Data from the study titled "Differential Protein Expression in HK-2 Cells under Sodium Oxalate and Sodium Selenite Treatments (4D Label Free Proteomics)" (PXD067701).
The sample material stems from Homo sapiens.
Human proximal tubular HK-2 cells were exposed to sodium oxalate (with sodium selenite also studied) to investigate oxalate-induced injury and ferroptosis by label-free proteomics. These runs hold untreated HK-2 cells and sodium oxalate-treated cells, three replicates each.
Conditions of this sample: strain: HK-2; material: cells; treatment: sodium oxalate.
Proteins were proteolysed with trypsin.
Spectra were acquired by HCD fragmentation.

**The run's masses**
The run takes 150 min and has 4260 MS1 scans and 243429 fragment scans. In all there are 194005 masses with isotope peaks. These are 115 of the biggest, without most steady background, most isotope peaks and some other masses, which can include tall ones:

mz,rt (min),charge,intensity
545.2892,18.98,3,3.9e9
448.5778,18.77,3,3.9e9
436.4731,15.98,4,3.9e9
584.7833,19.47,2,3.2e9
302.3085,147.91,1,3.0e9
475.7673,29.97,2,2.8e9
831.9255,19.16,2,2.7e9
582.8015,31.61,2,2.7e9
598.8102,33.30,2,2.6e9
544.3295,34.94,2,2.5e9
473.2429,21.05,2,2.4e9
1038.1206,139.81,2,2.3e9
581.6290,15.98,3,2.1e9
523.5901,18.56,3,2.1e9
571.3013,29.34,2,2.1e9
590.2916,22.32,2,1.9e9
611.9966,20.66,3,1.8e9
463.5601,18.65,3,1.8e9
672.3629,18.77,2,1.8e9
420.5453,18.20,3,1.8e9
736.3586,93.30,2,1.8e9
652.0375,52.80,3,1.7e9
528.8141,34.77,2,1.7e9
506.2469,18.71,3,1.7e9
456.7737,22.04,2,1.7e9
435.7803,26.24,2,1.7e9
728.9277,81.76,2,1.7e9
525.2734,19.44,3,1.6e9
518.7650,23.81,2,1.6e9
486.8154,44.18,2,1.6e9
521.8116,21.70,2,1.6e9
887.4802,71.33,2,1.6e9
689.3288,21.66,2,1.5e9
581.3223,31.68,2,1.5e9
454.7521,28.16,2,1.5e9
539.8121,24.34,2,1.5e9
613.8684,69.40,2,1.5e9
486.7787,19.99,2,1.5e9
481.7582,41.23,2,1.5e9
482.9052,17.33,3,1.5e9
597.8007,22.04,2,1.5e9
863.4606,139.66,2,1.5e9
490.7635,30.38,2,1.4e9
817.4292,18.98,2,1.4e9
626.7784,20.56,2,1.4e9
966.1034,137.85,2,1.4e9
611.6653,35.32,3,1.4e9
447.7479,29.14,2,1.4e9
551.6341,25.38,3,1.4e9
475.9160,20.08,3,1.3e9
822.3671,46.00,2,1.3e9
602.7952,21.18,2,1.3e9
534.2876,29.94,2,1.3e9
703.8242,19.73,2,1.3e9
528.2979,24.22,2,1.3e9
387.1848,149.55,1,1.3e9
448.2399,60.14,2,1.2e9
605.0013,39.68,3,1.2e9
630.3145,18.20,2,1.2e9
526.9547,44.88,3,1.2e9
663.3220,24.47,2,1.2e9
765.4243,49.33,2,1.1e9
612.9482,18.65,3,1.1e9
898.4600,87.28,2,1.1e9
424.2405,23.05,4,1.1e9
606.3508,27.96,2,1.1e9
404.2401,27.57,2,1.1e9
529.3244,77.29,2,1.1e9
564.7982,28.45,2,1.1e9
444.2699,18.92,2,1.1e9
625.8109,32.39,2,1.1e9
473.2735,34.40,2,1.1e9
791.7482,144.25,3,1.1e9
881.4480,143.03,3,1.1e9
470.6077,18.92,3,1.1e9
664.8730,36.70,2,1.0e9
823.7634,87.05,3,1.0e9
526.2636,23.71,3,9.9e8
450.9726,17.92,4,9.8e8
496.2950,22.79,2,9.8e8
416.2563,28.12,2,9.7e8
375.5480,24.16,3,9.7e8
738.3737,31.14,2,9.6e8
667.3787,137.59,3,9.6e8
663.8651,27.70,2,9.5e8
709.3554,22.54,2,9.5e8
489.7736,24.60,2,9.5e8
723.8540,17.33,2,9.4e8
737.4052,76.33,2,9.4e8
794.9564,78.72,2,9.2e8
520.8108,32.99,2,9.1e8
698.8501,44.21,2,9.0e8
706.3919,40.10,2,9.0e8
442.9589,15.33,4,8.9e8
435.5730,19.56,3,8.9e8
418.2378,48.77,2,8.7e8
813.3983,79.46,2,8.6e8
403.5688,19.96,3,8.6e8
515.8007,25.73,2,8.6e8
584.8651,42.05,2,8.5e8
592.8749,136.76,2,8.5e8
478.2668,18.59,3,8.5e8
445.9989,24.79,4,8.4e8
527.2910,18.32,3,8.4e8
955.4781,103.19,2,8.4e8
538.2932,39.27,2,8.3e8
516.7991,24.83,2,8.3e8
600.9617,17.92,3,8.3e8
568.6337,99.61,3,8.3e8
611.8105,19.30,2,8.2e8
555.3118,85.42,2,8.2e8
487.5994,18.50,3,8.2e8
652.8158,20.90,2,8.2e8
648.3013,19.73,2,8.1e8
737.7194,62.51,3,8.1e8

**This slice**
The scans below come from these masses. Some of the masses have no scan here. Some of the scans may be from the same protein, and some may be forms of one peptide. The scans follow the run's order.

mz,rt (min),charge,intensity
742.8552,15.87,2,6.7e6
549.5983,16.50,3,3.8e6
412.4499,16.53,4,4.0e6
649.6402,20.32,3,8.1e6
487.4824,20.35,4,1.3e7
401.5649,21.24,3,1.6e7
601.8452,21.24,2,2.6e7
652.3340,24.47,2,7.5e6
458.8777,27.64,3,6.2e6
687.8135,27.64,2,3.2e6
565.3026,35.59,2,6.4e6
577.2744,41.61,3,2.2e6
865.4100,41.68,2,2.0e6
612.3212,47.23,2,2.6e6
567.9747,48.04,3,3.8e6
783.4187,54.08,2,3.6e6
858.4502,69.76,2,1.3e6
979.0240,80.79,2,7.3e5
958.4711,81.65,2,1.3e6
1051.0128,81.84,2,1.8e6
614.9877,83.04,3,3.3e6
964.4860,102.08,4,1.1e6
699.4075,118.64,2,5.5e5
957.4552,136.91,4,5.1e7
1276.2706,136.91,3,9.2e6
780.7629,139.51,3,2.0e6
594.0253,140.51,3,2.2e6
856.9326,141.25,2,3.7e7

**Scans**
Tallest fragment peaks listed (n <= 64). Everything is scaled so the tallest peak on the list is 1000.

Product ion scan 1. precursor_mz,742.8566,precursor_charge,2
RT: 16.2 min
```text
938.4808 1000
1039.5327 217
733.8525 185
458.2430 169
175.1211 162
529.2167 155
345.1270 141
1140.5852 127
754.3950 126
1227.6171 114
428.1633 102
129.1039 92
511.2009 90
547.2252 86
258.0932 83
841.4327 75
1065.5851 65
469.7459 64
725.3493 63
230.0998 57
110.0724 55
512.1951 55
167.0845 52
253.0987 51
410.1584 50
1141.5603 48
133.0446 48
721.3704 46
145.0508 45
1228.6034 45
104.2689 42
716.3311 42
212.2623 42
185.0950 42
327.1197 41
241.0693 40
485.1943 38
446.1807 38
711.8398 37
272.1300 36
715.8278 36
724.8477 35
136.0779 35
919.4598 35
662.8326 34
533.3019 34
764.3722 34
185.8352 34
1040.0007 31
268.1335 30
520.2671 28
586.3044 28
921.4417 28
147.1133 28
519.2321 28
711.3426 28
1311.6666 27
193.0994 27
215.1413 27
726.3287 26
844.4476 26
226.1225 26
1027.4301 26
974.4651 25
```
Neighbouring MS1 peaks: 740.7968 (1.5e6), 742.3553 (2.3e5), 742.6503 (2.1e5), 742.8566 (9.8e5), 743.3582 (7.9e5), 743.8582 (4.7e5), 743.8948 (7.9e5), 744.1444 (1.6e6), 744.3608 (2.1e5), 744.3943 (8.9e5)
Explained peaks: 175.1211 y1 | 458.2430 y4 | 586.3044 y5 | 754.3950 y7 | 841.4327 y8 | 938.4808 y9 | 469.7459 y9(2+) | 1039.5327 y10 | 520.2671 y10(2+) | 1140.5852 y11 | 1227.6171 y12 | 662.8326 y13(2+) | 258.0932 b2 | 345.1270 b3 | 446.1807 b4 | 547.2252 b5 | 921.4417 y9-NH3 | 327.1197 b3-H2O | 428.1633 b4-H2O | 529.2167 b5-H2O | 133.0446 a1 | 230.0998 a2 | 519.2321 a5 | 733.8525 prec-H2O(2+) | 167.0845 internal PS-H2O | 185.0950 internal PS | 226.1225 internal QP
Best hit: C[+57.0215]PSTTPSPAQPADR, 0.99
Source protein: Tyrosine-protein kinase receptor UFO (AXL, P30530)

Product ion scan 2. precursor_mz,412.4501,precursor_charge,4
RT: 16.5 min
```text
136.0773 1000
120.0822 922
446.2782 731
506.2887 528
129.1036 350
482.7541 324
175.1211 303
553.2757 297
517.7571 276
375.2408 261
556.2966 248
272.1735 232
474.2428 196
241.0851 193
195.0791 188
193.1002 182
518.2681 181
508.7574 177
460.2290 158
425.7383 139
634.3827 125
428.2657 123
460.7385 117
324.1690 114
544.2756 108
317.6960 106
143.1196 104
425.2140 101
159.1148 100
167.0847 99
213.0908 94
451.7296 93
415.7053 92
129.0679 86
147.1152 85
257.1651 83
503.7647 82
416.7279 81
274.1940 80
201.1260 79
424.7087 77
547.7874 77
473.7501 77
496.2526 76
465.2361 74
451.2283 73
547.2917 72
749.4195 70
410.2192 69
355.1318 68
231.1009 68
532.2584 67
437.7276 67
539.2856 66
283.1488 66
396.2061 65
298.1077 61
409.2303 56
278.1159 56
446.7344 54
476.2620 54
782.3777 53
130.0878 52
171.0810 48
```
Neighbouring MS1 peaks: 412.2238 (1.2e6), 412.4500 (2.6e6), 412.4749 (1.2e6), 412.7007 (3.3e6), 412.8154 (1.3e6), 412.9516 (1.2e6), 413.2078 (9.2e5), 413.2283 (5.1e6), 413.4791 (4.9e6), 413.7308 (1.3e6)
Explained peaks: 175.1211 y1 | 272.1735 y2 | 409.2303 y3 | 506.2887 y4 | 634.3827 y5 | 317.6960 y5(2+) | 749.4195 y6 | 425.7383 y7(2+) | 482.7541 y8(2+) | 556.2966 y9(2+) | 416.7279 y7-H2O(2+) | 473.7501 y8-H2O(2+) | 474.2428 y8-NH3(2+) | 547.2917 y9-H2O(2+) | 547.7874 y9-NH3(2+) | 241.0851 b2-H2O | 298.1077 b3-H2O | 355.1318 b4-H2O | 231.1009 a2 | 278.1159 internal GGY | 120.0822 Imm-F | 136.0773 Imm-Y
Best hit: EEGGYFNTDKPHPR, 0.99
Source protein: Fatty acid CoA ligase Acsl3 (ACSL3, O95573)

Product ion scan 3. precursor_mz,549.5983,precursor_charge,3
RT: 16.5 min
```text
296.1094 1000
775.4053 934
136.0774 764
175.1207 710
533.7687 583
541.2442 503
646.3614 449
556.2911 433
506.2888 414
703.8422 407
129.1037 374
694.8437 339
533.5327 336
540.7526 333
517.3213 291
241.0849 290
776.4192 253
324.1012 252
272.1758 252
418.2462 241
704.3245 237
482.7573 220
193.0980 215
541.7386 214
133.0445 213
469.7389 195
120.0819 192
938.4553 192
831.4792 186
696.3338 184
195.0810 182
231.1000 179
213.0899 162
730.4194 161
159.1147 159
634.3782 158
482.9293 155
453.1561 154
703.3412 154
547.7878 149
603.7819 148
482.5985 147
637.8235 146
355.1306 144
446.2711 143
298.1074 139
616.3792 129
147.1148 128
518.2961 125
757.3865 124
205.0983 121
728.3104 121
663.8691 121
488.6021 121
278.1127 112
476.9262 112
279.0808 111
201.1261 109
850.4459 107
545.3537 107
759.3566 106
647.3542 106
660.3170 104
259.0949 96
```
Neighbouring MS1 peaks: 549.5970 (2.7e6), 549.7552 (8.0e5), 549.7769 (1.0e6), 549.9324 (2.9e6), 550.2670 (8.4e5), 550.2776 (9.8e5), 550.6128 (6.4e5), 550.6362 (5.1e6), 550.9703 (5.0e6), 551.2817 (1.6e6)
The same neutral mass as scan 2, in a different charge state and at about the same time. Recurring here: that scan's y1, y2, y4, y5, y8(2+) and y9(2+).
Explained peaks: 175.1207 y1 | 272.1758 y2 | 506.2888 y4 | 634.3782 y5 | 482.7573 y8(2+) | 556.2911 y9(2+) | 637.8235 y10(2+) | 694.8437 y12(2+) | 759.3566 y13(2+) | 259.0949 b2 | 241.0849 b2-H2O | 298.1074 b3-H2O | 355.1306 b4-H2O | 728.3104 b13-NH3(2+) | 231.1000 a2 | 120.0819 Imm-F | 136.0774 Imm-Y
Best hit: EEGGYFNTDKPHPR, 0.99
Source protein: Fatty acid CoA ligase Acsl3 (ACSL3, O95573)

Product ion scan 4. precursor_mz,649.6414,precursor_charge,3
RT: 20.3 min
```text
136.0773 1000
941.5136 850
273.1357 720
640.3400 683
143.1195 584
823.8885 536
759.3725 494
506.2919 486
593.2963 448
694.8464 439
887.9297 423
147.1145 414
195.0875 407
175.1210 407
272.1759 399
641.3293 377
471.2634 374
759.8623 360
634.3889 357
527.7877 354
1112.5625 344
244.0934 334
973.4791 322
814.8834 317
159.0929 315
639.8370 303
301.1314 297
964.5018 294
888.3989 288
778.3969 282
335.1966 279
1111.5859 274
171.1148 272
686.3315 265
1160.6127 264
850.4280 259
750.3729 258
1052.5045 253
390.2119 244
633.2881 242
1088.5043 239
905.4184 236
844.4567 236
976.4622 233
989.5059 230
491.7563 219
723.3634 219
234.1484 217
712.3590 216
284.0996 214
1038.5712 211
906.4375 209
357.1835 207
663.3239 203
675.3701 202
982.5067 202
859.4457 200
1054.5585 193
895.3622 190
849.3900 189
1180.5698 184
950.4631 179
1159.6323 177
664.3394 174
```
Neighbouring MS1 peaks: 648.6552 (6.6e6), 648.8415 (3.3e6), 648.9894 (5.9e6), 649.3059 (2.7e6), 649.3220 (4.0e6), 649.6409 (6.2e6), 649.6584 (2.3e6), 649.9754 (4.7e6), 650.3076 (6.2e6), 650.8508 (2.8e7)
Against scan 3, the neutral mass is about 300.13 Da heavier. The peaks in common include scan 3's y1, y2, y4, y5, y12(2+) and y13(2+).
Explained peaks: 175.1210 y1 | 272.1759 y2 | 506.2919 y4 | 634.3889 y5 | 964.5018 y8 | 1111.5859 y9 | 694.8464 y12(2+) | 759.3725 y13(2+) | 823.8885 y14(2+) | 301.1314 b2 | 686.3315 y12-NH3(2+) | 750.3729 y13-H2O(2+) | 814.8834 y14-H2O(2+) | 273.1357 a2 | 136.0773 Imm-Y | 159.0929 Imm-W
Best hit: NWEEGGYFNTDKPHPR, 0.99
Source protein: Fatty acid CoA ligase Acsl3 (ACSL3, O95573)

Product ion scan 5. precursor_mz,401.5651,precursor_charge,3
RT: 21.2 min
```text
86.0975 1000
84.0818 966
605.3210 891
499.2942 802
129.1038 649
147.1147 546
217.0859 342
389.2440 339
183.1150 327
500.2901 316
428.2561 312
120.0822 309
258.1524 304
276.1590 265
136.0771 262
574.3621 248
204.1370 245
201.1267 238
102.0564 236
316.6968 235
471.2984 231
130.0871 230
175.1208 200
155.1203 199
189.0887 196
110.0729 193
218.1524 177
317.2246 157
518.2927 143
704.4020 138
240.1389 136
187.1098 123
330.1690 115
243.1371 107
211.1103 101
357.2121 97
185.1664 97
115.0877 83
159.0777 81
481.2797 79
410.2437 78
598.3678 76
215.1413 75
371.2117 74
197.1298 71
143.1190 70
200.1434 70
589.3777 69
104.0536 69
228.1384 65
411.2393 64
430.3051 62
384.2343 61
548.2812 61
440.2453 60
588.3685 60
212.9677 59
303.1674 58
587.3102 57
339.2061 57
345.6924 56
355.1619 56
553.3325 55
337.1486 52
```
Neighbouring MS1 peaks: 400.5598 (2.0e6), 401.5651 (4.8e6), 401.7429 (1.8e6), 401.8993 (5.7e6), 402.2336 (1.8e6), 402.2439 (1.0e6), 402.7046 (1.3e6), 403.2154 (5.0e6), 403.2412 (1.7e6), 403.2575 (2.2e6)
Explained peaks: 147.1147 y1 | 389.2440 y3 | 518.2927 y4 | 605.3210 y5 | 303.1674 y5(2+) | 228.1384 b2 | 428.2561 b4 | 598.3678 b6 | 129.1038 y1-H2O | 130.0871 y1-NH3 | 587.3102 y5-H2O | 211.1103 b2-NH3 | 410.2437 b4-H2O | 200.1434 a2 | 330.1690 internal ISE | 84.0818 Imm-K-NH3 | 86.0975 Imm-L/I | 102.0564 Imm-E
Best hit: LNSLGISEELK, 0.95
Source protein: Tyrosine-protein kinase receptor UFO (AXL, P30530)

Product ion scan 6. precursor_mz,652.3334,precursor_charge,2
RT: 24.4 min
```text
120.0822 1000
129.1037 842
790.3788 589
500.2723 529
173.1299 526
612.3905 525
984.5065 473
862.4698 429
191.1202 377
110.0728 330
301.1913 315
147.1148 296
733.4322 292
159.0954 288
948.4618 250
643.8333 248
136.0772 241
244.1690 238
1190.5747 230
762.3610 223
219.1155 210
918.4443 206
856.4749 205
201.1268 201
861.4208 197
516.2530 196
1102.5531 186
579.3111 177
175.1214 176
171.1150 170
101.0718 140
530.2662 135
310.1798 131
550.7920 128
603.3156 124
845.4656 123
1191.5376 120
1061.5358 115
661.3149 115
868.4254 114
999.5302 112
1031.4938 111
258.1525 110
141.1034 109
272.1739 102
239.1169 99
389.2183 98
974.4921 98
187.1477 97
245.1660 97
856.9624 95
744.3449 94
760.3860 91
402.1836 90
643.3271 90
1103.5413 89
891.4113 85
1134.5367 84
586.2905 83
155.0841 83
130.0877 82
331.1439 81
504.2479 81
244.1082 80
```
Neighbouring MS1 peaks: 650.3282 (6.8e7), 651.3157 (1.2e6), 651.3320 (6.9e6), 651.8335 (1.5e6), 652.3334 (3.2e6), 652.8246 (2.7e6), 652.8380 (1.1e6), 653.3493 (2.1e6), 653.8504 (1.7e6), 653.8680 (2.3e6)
Explained peaks: 147.1148 y1 | 310.1798 y2 | 530.2662 y4 | 661.3149 y5 | 762.3610 y6 | 861.4208 y7 | 948.4618 y8 | 1190.5747 y11 | 171.1150 b2 | 129.1037 y1-H2O | 130.0877 y1-NH3 | 744.3449 y6-H2O | 643.3271 prec-H2O(2+) | 101.0718 Imm-Q | 136.0772 Imm-Y
Best hit: IGGQSVTMGYYK, 0.99
Source protein: Fatty acid CoA ligase Acsl3 (ACSL3, O95573)

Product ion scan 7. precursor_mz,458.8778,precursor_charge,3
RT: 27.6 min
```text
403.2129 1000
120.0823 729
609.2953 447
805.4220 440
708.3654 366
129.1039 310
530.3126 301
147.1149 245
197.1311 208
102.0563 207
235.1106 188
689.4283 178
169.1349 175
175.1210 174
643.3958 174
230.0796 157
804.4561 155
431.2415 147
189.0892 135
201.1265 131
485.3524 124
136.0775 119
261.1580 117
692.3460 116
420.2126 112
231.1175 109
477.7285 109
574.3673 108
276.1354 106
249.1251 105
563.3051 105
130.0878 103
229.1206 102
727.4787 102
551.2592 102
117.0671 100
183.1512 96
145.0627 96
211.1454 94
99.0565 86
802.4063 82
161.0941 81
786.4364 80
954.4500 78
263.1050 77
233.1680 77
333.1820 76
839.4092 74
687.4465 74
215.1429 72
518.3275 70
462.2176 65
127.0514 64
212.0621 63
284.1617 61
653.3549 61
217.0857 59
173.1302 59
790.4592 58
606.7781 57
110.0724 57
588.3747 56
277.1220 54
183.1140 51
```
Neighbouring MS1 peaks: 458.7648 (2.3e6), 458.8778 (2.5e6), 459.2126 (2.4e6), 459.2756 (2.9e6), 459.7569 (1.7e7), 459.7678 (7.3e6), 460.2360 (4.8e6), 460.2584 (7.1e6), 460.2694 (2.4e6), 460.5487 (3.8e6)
Explained peaks: 175.1210 y1 | 563.3051 y4 | 692.3460 y5 | 839.4092 y6 | 420.2126 y6(2+) | 954.4500 y7 | 477.7285 y7(2+) | 551.2592 y8(2+) | 145.0627 b2 | 606.7781 y9-H2O(2+) | 127.0514 b2-H2O | 117.0671 a2 | 102.0563 Imm-E | 120.0823 Imm-F
Best hit: GSEFDFEEMKR, 0.95
Source protein: Rab GDP dissociation inhibitor beta (GDI2, P50395)

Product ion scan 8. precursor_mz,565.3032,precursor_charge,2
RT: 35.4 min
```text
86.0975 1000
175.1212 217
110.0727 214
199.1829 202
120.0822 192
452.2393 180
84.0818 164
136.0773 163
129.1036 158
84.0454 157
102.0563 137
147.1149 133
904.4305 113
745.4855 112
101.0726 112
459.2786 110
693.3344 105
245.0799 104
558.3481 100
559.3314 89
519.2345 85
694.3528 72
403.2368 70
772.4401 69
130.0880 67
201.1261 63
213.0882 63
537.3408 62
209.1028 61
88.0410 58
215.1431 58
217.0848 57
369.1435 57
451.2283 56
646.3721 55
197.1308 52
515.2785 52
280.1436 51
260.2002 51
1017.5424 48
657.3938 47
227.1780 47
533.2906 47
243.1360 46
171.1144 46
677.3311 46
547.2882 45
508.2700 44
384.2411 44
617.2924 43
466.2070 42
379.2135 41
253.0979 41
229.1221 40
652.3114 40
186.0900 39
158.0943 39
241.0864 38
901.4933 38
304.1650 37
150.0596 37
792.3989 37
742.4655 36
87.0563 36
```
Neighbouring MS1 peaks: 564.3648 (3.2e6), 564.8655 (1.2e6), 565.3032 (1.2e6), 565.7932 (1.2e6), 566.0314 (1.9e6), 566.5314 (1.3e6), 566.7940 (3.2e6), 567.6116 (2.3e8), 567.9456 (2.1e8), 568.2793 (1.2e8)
Explained peaks: nothing assigned
Best hit: unknown

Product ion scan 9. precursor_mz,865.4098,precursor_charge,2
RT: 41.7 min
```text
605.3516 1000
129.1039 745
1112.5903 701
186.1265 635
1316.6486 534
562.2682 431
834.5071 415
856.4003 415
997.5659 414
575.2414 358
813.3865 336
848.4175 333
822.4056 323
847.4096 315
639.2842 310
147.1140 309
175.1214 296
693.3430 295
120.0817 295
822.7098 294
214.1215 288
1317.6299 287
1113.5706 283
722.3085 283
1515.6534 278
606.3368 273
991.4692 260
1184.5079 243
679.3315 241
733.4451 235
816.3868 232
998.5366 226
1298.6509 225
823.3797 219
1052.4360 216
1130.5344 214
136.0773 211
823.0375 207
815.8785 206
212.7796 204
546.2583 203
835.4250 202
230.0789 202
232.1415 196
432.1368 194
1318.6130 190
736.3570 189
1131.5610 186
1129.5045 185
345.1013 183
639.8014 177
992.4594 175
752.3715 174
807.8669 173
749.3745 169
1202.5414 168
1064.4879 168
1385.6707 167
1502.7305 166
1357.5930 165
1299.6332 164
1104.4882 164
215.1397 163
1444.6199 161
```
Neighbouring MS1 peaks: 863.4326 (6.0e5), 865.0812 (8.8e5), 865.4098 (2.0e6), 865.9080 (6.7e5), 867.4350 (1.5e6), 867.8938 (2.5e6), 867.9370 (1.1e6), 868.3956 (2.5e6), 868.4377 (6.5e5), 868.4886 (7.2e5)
Explained peaks: 175.1214 y1 | 232.1415 y2 | 605.3516 y5 | 733.4451 y6 | 997.5659 y8 | 1112.5903 y9 | 1298.6509 y10 | 1385.6707 y11 | 693.3430 y11(2+) | 807.8669 y13(2+) | 230.0789 b2 | 345.1013 b3 | 432.1368 b4 | 856.4003 prec-H2O(2+) | 136.0773 Imm-Y
Best hit: DNDSWDYTKPYLGR, 0.99
Source protein: Heterogeneous nuclear ribonucleoprotein L-like (HNRNPLL, Q8WVV9)

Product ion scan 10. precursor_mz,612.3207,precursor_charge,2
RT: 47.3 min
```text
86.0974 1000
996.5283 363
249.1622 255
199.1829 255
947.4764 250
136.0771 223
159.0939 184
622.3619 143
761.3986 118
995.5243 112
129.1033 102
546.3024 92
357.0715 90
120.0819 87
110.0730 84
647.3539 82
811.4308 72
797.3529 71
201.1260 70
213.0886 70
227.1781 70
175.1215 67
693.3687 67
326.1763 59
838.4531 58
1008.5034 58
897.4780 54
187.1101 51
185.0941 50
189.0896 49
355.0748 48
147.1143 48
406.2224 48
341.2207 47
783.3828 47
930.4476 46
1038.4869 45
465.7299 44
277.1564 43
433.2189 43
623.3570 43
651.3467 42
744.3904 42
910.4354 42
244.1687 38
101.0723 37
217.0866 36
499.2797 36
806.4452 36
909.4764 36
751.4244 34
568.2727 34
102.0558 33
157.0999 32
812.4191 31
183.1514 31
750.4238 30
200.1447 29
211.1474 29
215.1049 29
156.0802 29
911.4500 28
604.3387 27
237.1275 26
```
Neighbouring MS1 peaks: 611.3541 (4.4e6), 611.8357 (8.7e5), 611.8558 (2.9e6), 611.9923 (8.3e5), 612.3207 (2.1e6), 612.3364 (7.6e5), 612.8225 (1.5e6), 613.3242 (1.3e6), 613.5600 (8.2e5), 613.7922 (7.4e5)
Explained peaks: 175.1215 y1 | 433.2189 y4 | 546.3024 y5 | 647.3539 y6 | 761.3986 y7 | 947.4764 y8 | 277.1564 b2 | 930.4476 y8-NH3 | 465.7299 y8-NH3(2+) | 249.1622 a2 | 86.0974 Imm-L/I | 136.0771 Imm-Y | 159.0939 Imm-W
Best hit: YIWNTLNSGR, 0.99
Source protein: Citrate synthase, mitochondrial (CS, O75390)

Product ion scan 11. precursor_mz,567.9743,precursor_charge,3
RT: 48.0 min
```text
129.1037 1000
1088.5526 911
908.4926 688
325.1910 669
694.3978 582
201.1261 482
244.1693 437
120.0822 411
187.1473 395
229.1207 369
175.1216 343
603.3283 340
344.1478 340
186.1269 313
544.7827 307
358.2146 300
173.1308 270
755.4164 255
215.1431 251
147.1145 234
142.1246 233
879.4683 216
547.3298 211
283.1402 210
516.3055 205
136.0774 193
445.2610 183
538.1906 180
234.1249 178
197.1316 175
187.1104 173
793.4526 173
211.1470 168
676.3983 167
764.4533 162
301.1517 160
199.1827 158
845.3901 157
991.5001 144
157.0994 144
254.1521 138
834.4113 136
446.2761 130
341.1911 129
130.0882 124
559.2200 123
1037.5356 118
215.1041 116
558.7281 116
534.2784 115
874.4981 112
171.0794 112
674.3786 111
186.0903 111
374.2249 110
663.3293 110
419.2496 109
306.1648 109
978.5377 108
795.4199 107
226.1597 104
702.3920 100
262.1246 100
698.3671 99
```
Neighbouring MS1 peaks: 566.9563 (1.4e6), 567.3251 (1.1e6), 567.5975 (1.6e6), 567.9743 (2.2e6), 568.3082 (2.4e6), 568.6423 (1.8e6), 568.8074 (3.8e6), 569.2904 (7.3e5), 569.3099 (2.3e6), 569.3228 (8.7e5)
Explained peaks: 147.1145 y1 | 244.1693 y2 | 991.5001 y8 | 1088.5526 y9 | 544.7827 y9(2+) | 215.1431 b2 | 129.1037 y1-H2O | 130.0882 y1-NH3 | 226.1597 y2-H2O | 197.1316 b2-H2O | 187.1473 a2 | 120.0822 Imm-F
Best hit: ITVDGKPPTWSEFPK, 0.85; else something else, 0.15
Source protein: Fatty acid CoA ligase Acsl3 (ACSL3, O95573)

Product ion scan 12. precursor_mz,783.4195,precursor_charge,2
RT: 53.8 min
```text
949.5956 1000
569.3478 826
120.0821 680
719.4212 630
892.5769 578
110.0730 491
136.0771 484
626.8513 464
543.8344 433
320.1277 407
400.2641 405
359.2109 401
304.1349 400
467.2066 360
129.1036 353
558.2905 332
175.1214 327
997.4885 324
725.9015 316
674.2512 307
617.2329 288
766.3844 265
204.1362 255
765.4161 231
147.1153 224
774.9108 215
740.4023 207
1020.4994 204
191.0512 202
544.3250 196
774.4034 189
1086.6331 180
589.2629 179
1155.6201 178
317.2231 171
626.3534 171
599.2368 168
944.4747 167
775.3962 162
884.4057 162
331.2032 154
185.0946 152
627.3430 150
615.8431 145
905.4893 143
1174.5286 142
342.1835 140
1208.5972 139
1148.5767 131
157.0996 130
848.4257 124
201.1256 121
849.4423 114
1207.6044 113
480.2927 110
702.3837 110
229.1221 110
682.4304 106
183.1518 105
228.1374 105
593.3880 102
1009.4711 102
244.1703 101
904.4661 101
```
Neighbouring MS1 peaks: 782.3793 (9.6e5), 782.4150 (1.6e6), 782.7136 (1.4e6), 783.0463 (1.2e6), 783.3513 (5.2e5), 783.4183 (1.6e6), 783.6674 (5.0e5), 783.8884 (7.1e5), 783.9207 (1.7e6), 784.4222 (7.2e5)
Explained peaks: 175.1214 y1 | 359.2109 y3 | 569.3478 y5 | 682.4304 y6 | 892.5769 y8 | 949.5956 y9 | 1086.6331 y10 | 543.8344 y10(2+) | 615.8431 y12(2+) | 725.9015 y14(2+) | 617.2329 b6 | 674.2512 b7 | 884.4057 b9 | 997.4885 b10 | 1207.6044 b12 | 342.1835 y3-NH3 | 599.2368 b6-H2O | 774.4034 prec-H2O(2+) | 774.9108 prec-NH3(2+) | 110.0730 Imm-H | 136.0771 Imm-Y | 1208.5972 b12+i
Best hit: DGYGSHGPLLPLPSR, 0.99
Source protein: Heterogeneous nuclear ribonucleoprotein L-like (HNRNPLL, Q8WVV9)

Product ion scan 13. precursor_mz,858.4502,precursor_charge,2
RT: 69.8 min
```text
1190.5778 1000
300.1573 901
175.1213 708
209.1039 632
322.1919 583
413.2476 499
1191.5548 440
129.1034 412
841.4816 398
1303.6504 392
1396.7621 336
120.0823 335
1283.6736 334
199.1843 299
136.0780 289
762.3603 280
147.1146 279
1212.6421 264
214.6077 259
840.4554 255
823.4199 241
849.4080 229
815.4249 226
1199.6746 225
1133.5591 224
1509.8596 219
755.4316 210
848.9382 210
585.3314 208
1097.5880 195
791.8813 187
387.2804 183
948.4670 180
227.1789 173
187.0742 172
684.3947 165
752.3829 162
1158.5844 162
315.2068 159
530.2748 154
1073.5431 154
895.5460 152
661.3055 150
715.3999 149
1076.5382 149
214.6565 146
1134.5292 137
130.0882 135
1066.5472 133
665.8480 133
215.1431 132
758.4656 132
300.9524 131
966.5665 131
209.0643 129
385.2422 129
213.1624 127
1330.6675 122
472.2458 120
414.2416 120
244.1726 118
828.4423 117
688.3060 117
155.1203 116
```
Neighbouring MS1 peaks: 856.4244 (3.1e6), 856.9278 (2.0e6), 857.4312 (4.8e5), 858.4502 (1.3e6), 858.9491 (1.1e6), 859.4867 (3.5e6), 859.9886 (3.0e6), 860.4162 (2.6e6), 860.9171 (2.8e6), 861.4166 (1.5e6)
Against scan 6, this peptide measures about 412.23 Da heavier. Shared peaks include scan 6's y1, y4, y5, y6, y8 and y11.
Explained peaks: 147.1146 y1 | 530.2748 y4 | 661.3055 y5 | 762.3603 y6 | 948.4670 y8 | 1076.5382 y9 | 1133.5591 y10 | 1190.5778 y11 | 1303.6504 y12 | 187.0742 b2 | 300.1573 b3 | 413.2476 b4 | 129.1034 y1-H2O | 130.0882 y1-NH3 | 136.0780 Imm-Y
Best hit: GEILIGGQSVTMGYYK, 0.90
Source protein: Fatty acid CoA ligase Acsl3 (ACSL3, O95573)

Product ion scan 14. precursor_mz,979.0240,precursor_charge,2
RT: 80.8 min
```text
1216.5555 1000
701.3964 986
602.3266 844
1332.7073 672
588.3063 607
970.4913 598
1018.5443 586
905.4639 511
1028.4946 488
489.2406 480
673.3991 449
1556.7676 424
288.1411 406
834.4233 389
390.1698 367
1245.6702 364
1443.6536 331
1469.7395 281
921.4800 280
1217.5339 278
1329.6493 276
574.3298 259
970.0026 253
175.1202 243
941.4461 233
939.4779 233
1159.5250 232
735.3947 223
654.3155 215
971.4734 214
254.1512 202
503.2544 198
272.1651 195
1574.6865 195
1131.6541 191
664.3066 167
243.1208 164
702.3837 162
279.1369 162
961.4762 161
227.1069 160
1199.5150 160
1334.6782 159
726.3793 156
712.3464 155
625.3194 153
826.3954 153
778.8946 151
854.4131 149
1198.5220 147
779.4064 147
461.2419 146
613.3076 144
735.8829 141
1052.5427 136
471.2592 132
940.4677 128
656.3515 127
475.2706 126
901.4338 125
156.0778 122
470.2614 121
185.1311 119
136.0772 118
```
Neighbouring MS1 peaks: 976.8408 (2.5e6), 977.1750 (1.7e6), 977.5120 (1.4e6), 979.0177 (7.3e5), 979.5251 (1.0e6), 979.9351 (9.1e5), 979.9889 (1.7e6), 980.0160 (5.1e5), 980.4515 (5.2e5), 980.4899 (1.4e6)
Explained peaks: 175.1202 y1 | 664.3066 y6 | 834.4233 y8 | 905.4639 y9 | 1018.5443 y10 | 1245.6702 y12 | 1332.7073 y13 | 1469.7395 y14 | 735.3947 y14(2+) | 1556.7676 y15 | 778.8946 y15(2+) | 288.1411 b3 | 625.3194 b6 | 712.3464 b7 | 826.3954 b8 | 939.4779 b9 | 1052.5427 b10 | 726.3793 b15(2+) | 921.4800 b9-H2O | 461.2419 b9-H2O(2+) | 970.0026 prec-H2O(2+) | 970.4913 prec-NH3(2+)
Best hit: GVMISHSNIIAGITGMAER, 0.90
Source protein: Fatty acid CoA ligase Acsl3 (ACSL3, O95573)

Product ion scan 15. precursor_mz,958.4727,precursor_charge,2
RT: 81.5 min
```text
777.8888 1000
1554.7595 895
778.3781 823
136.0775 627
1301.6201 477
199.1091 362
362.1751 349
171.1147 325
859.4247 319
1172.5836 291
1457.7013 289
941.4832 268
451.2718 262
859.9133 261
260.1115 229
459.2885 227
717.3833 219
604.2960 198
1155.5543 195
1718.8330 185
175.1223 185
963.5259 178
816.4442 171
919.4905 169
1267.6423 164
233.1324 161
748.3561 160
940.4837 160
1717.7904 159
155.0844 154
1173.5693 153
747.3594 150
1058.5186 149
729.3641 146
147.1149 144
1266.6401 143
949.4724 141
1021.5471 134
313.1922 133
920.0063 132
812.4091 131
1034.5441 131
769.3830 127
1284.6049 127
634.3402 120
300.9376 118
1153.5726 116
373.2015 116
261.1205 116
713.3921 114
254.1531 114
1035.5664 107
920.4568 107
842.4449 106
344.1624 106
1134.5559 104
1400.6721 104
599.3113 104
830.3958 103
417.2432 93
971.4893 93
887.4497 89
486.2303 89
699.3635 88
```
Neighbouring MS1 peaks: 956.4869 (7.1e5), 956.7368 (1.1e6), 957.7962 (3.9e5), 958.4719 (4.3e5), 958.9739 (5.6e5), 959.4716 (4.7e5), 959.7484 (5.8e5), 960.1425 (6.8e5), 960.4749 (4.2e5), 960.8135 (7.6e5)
Explained peaks: 175.1223 y1 | 451.2718 y3 | 729.3641 y5 | 842.4449 y6 | 971.4893 y7 | 1058.5186 y8 | 1172.5836 y9 | 1301.6201 y10 | 1400.6721 y11 | 1457.7013 y12 | 1554.7595 y13 | 777.8888 y13(2+) | 1717.7904 y14 | 859.4247 y14(2+) | 199.1091 b2 | 362.1751 b3 | 1155.5543 y9-NH3 | 1284.6049 y10-NH3 | 769.3830 y13-NH3(2+) | 344.1624 b3-H2O | 171.1147 a2 | 949.4724 prec-H2O(2+) | 155.0844 internal PG | 254.1531 internal PGV | 136.0775 Imm-Y
Best hit: TPYPGVENSEIYDYLR, 0.99
Source protein: Tyrosine-protein kinase receptor UFO (AXL, P30530)

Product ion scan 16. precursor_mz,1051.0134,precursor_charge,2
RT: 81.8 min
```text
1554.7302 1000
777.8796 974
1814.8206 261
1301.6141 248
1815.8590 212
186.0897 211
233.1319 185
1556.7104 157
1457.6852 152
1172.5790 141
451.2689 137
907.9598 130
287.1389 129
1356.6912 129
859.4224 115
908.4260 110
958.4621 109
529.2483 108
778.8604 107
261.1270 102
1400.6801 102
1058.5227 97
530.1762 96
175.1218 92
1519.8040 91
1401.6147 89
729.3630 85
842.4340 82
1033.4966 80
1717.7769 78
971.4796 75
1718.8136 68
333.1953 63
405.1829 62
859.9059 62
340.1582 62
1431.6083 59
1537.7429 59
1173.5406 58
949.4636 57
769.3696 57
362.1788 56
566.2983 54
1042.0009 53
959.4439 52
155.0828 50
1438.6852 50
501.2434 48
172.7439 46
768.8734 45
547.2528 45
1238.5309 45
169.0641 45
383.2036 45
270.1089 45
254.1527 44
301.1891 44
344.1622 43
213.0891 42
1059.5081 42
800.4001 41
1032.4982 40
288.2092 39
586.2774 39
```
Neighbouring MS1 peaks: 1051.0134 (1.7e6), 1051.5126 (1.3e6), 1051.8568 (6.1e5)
Relative to scan 15, this peptide measures about 185.08 Da heavier. Shared peaks include that scan's y9, y10, y11, y12, y13, y13(2+), y14 and y14(2+). Shifted by that mass: that scan's b3 to 547.2528 (b5 here).
Explained peaks: 175.1218 y1 | 288.2092 y2 | 451.2689 y3 | 566.2983 y4 | 729.3630 y5 | 842.4340 y6 | 971.4796 y7 | 1058.5227 y8 | 1172.5790 y9 | 1301.6141 y10 | 1400.6801 y11 | 1457.6852 y12 | 1554.7302 y13 | 777.8796 y13(2+) | 1717.7769 y14 | 859.4224 y14(2+) | 958.4621 y16(2+) | 186.0897 b2 | 287.1389 b3 | 547.2528 b5 | 800.4001 b8 | 1537.7429 y13-NH3 | 768.8734 y13-H2O(2+) | 769.3696 y13-NH3(2+) | 949.4636 y16-H2O(2+) | 169.0641 b2-NH3 | 270.1089 b3-NH3 | 529.2483 b5-H2O | 1042.0009 prec-H2O(2+) | 155.0828 internal PG | 233.1319 internal PY-CO | 254.1527 internal PGV | 261.1270 internal PY
Best hit: GQTPYPGVENSEIYDYLR, 0.99
Source protein: Tyrosine-protein kinase receptor UFO (AXL, P30530)

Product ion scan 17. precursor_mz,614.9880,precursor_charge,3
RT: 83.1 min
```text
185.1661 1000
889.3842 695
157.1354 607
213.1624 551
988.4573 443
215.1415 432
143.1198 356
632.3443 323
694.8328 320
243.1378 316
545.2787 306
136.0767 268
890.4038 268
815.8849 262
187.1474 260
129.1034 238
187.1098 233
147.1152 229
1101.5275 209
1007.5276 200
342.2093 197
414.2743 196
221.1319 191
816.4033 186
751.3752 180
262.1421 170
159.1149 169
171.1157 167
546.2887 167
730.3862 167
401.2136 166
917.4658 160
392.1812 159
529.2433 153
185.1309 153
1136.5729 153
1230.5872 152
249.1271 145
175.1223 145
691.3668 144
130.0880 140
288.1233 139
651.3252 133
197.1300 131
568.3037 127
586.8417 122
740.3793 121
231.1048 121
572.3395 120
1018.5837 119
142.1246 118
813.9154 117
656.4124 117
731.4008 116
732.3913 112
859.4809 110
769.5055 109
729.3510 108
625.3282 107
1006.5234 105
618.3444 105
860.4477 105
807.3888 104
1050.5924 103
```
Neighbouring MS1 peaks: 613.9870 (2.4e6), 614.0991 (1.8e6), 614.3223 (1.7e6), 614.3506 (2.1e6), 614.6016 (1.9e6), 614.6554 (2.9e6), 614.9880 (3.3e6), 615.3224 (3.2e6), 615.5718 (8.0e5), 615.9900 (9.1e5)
Explained peaks: 175.1223 y1 | 392.1812 y3 | 529.2433 y4 | 729.3510 y6 | 889.3842 y7 | 988.4573 y8 | 1101.5275 y9 | 1230.5872 y10 | 651.3252 y11(2+) | 694.8328 y12(2+) | 751.3752 y13(2+) | 213.1624 b2 | 342.2093 b3 | 807.3888 y14-NH3(2+) | 185.1661 a2 | 288.1233 internal SAE
Best hit: VLELSAELVC[+57.0215]LSHGC[+57.0215]R, 0.99
Source protein: Fatty acid CoA ligase Acsl3 (ACSL3, O95573)

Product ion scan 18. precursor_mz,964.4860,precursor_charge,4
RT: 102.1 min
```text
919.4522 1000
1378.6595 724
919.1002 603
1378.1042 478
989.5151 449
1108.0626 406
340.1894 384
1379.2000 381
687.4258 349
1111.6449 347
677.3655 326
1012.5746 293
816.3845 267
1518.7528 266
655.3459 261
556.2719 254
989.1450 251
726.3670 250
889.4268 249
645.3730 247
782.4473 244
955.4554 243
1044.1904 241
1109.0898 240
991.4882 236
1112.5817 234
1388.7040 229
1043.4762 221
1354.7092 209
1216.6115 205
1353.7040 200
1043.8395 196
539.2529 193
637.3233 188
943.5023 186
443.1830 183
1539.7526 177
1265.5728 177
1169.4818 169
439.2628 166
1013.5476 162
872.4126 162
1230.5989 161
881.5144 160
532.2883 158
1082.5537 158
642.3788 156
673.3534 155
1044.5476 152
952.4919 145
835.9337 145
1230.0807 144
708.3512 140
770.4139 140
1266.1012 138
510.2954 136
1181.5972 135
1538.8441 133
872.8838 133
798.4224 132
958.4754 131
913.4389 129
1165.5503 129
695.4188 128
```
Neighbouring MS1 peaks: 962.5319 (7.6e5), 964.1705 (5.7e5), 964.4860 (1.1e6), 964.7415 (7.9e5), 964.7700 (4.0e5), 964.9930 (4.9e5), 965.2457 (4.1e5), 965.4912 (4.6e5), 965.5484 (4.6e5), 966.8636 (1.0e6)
Explained peaks: 695.4188 y6 | 782.4473 y7 | 881.5144 y8 | 1012.5746 y9 | 1111.6449 y10 | 1538.8441 y15 | 1230.5989 y24(2+) | 1266.1012 y25(2+) | 1378.6595 y27(2+) | 919.4522 y27(3+) | 1043.8395 y30(3+) | 443.1830 b4 | 556.2719 b5 | 726.3670 b7 | 889.4268 b8 | 637.3233 b6-H2O | 708.3512 b7-H2O | 340.1894 internal PEL | 510.2954 internal PELVA | 673.3534 internal PELVAY
Best hit: DTPELVAYPLPQASSSYMHGGN[+0.9840]PSGSVVMVSGLHQLK, 0.30; else DTPELVAYPLPQ[+0.9840]ASSSYMHGGNPSGSVVMVSGLHQLK, 0.10; else something else, 0.60
Localization is not certain.
Source protein: Heterogeneous nuclear ribonucleoprotein L-like (HNRNPLL, Q8WVV9), if the peptide is right

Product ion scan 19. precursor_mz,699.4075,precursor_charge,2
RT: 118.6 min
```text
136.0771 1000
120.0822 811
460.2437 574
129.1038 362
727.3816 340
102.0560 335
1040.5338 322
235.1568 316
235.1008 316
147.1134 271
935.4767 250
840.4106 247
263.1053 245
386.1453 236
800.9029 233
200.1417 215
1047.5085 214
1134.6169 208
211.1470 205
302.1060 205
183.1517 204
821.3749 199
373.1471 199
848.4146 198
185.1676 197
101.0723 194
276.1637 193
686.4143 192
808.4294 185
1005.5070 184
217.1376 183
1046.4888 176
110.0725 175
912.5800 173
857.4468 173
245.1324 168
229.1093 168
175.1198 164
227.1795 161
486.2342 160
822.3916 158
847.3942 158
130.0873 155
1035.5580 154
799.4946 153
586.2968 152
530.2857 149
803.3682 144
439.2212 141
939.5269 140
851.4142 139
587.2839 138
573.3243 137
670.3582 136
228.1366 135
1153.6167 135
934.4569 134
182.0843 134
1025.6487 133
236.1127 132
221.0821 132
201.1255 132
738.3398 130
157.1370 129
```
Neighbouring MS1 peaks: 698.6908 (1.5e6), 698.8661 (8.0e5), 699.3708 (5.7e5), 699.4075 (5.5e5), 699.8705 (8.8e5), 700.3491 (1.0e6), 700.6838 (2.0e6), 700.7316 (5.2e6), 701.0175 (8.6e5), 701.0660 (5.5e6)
Explained peaks: 147.1134 y1 | 460.2437 y4 | 573.3243 y5 | 686.4143 y6 | 799.4946 y7 | 912.5800 y8 | 1025.6487 y9 | 129.1038 y1-H2O | 130.0873 y1-NH3 | 102.0560 Imm-E
Best hit: DGEALLILLPSEK, 0.90
Source protein: Probable ATP-dependent RNA helicase DDX10 (DDX10, Q13206)

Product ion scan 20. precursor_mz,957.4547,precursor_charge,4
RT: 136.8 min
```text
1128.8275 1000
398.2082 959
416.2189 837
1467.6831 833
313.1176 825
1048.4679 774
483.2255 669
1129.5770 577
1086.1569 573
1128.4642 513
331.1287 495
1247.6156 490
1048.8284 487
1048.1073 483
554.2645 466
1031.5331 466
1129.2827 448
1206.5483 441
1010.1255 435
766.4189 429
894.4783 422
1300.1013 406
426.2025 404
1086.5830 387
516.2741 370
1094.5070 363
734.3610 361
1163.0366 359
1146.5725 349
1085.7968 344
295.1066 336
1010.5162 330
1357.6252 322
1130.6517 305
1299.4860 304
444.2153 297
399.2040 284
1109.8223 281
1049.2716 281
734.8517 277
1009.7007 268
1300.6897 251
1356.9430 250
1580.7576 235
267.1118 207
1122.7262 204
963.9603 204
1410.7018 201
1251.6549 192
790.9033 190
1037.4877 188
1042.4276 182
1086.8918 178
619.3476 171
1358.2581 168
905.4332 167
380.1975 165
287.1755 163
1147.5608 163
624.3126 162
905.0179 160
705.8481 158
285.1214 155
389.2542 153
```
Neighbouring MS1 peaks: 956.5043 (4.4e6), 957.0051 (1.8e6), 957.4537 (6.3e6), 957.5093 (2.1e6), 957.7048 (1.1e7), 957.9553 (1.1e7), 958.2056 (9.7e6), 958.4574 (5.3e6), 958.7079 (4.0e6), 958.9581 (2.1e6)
Explained peaks: 389.2542 y3 | 619.3476 y5 | 766.4189 y6 | 894.4783 y7 | 1031.5331 y8 | 516.2741 y8(2+) | 1146.5725 y9 | 1247.6156 y10 | 624.3126 y10(2+) | 1410.7018 y11 | 705.8481 y11(2+) | 1467.6831 y12 | 734.3610 y12(2+) | 1580.7576 y13 | 790.9033 y13(2+) | 963.9603 y16(2+) | 1037.4877 y17(2+) | 1094.5070 y18(2+) | 1163.0366 y19(2+) | 1206.5483 y20(2+) | 331.1287 b4 | 444.2153 b5 | 313.1176 b4-H2O | 426.2025 b5-H2O | 483.2255 b6-H2O | 554.2645 b7-H2O | 416.2189 a5
Best hit: EGSGIGAIDSNLDWSHNFTNMLGYTDHQFTELTR, 0.99
Source protein: Citrate synthase, mitochondrial (CS, O75390)

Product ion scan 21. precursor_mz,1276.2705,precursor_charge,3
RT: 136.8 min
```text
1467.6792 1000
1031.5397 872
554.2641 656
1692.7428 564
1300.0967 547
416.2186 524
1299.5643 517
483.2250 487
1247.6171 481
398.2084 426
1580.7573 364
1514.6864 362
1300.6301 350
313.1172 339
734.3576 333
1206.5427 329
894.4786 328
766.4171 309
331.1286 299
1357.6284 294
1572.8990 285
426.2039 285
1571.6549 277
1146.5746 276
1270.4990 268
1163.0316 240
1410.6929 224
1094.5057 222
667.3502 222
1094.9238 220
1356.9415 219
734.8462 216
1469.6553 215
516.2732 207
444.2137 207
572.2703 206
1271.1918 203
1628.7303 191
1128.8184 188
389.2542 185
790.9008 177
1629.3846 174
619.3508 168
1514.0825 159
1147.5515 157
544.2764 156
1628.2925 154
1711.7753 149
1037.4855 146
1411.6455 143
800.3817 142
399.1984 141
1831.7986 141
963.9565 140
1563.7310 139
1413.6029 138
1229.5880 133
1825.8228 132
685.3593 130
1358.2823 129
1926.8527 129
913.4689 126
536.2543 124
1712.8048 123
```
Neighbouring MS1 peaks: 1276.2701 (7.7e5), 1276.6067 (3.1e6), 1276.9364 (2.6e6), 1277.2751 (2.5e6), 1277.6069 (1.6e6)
The same neutral mass as scan 20, in a different charge state and at about the same time. Shared peaks include scan 20's y12(2+), y13, y13(2+), y16(2+), y17(2+), y18(2+), y19(2+) and y20(2+).
Explained peaks: 389.2542 y3 | 619.3508 y5 | 766.4171 y6 | 894.4786 y7 | 1031.5397 y8 | 516.2732 y8(2+) | 1146.5746 y9 | 1247.6171 y10 | 1410.6929 y11 | 1467.6792 y12 | 734.3576 y12(2+) | 1580.7573 y13 | 790.9008 y13(2+) | 1825.8228 y15 | 963.9565 y16(2+) | 1037.4855 y17(2+) | 1094.5057 y18(2+) | 1163.0316 y19(2+) | 1206.5427 y20(2+) | 1628.2925 y27(2+) | 331.1286 b4 | 444.2137 b5 | 572.2703 b7 | 685.3593 b8 | 800.3817 b9 | 1229.5880 b13 | 1563.7310 y13-NH3 | 313.1172 b4-H2O | 426.2039 b5-H2O | 483.2250 b6-H2O | 554.2641 b7-H2O | 667.3502 b8-H2O | 416.2186 a5 | 544.2764 a7
Best hit: EGSGIGAIDSNLDWSHNFTNMLGYTDHQFTELTR, 0.99
Source protein: Citrate synthase, mitochondrial (CS, O75390)

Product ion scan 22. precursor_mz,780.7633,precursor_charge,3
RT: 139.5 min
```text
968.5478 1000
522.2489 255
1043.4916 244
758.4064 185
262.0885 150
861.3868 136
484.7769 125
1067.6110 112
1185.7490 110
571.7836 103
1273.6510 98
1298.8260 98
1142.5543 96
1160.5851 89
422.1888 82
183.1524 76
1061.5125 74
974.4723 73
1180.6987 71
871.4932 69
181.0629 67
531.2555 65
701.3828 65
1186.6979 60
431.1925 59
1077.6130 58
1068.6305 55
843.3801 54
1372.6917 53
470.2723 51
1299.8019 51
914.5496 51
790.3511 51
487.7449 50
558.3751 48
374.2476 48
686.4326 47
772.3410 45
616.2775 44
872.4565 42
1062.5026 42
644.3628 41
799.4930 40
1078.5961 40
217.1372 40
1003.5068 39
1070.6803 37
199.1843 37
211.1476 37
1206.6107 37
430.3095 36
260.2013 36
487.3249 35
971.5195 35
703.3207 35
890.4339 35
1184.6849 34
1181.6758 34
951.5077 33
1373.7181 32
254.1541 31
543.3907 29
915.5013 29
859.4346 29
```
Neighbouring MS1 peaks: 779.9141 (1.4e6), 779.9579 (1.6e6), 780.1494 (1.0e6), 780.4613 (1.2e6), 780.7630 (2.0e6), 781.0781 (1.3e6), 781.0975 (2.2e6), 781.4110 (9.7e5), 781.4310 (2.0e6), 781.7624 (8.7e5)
Explained peaks: 644.3628 y5 | 701.3828 y6 | 758.4064 y7 | 871.4932 y8 | 968.5478 y9 | 484.7769 y9(2+) | 1067.6110 y10 | 1180.6987 y11 | 616.2775 b5 | 703.3207 b6 | 790.3511 b7 | 861.3868 b8 | 431.1925 b8(2+) | 974.4723 b9 | 487.7449 b9(2+) | 1061.5125 b10 | 531.2555 b10(2+) | 1160.5851 b11 | 1273.6510 b12 | 951.5077 y9-NH3 | 772.3410 b7-H2O | 843.3801 b8-H2O | 422.1888 b8-H2O(2+) | 1043.4916 b10-H2O | 522.2489 b10-H2O(2+) | 1142.5543 b11-H2O | 571.7836 b11-H2O(2+) | 183.1524 internal PL-CO | 211.1476 internal PL | 254.1541 internal GPV
Best hit: HSYDLSSAISVLVPLGGPVLC[+57.0215]R, 0.99
Source protein: Metastasis-associated protein MTA3 (MTA3, Q9BTC8)

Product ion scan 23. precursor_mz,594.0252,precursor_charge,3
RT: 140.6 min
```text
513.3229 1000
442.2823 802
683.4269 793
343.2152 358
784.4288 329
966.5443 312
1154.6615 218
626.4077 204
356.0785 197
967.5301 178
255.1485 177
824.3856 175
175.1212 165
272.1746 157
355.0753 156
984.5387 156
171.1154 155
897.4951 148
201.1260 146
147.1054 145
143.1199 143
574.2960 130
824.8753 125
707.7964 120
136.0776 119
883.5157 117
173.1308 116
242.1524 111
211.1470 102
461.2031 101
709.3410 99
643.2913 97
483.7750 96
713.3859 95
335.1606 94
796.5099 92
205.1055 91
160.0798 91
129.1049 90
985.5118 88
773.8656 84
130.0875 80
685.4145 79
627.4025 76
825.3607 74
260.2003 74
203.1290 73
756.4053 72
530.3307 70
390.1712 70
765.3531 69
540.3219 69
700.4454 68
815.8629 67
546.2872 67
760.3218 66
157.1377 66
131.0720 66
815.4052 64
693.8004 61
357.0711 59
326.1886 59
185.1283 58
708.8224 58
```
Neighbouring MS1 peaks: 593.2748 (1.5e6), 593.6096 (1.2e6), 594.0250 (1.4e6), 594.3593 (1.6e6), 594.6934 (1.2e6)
Explained peaks: 175.1212 y1 | 272.1746 y2 | 343.2152 y3 | 442.2823 y4 | 513.3229 y5 | 626.4077 y6 | 683.4269 y7 | 796.5099 y8 | 211.1470 b2 | 713.3859 b6 | 784.4288 b7 | 984.5387 b9 | 1154.6615 b11 | 255.1485 y2-NH3 | 326.1886 y3-NH3 | 966.5443 b9-H2O | 143.1199 internal LG-CO | 171.1154 internal LG | 173.1308 internal LS-CO | 201.1260 internal LS | 242.1524 internal GLA | 390.1712 internal PEY | 574.2960 internal PEYAL | 136.0776 Imm-Y
Best hit: LPIPEYALSLGLAVAPR, 0.99
Source protein: Probable ATP-dependent RNA helicase DDX10 (DDX10, Q13206)

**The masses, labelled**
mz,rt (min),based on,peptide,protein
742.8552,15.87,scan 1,C[+57.0215]PSTTPSPAQPADR,AXL
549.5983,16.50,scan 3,EEGGYFNTDKPHPR,ACSL3
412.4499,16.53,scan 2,EEGGYFNTDKPHPR,ACSL3
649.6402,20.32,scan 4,NWEEGGYFNTDKPHPR,ACSL3
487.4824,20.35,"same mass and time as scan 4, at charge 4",NWEEGGYFNTDKPHPR,ACSL3
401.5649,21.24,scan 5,LNSLGISEELK,AXL
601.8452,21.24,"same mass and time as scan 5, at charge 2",LNSLGISEELK,AXL
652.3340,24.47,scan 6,IGGQSVTMGYYK,ACSL3
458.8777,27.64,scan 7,GSEFDFEEMKR,GDI2
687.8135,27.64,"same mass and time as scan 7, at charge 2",GSEFDFEEMKR,GDI2
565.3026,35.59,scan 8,not assigned,-
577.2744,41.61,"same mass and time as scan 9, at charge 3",DNDSWDYTKPYLGR,HNRNPLL
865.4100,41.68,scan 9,DNDSWDYTKPYLGR,HNRNPLL
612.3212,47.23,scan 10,YIWNTLNSGR,CS
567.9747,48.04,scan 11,ITVDGKPPTWSEFPK,ACSL3
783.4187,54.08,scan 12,DGYGSHGPLLPLPSR,HNRNPLL
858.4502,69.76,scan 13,GEILIGGQSVTMGYYK,ACSL3
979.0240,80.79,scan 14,GVMISHSNIIAGITGMAER,ACSL3
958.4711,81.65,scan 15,TPYPGVENSEIYDYLR,AXL
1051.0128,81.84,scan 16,GQTPYPGVENSEIYDYLR,AXL
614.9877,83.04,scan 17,VLELSAELVC[+57.0215]LSHGC[+57.0215]R,ACSL3
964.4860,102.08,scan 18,DTPELVAYPLPQASSSYMHGGN[+0.9840]PSGSVVMVSGLHQLK (only a guess),"HNRNPLL, if the peptide is right"
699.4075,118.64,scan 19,DGEALLILLPSEK,DDX10
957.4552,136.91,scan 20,EGSGIGAIDSNLDWSHNFTNMLGYTDHQFTELTR,CS
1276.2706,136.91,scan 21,EGSGIGAIDSNLDWSHNFTNMLGYTDHQFTELTR,CS
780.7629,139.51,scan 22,HSYDLSSAISVLVPLGGPVLC[+57.0215]R,MTA3
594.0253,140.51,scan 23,LPIPEYALSLGLAVAPR,DDX10
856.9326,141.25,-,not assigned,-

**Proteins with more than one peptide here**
- Scans 1, 5, 15 and 16: 4 peptides of Tyrosine-protein kinase receptor UFO (AXL, P30530). These scans cover residues 513-523, 746-763 and 869-882 of its 894 residues.
- Scans 2, 3, 4, 6, 11, 13, 14 and 17: 7 peptides of Fatty acid CoA ligase Acsl3 (ACSL3, O95573). These scans cover residues 235-249, 296-314, 333-348 and 510-541 of its 720 residues.
- Scans 9 and 12: 2 peptides of Heterogeneous nuclear ribonucleoprotein L-like (HNRNPLL, Q8WVV9). These scans cover residues 253-266 and 289-303 of its 542 residues. Scan 18 may belong here too.
- Scans 10, 20 and 21: 2 peptides of Citrate synthase, mitochondrial (CS, O75390). These scans cover residues 223-256 and 331-340 of its 466 residues.
- Scans 19 and 23: 2 peptides of Probable ATP-dependent RNA helicase DDX10 (DDX10, Q13206). These scans cover residues 412-424 and 493-509 of its 875 residues.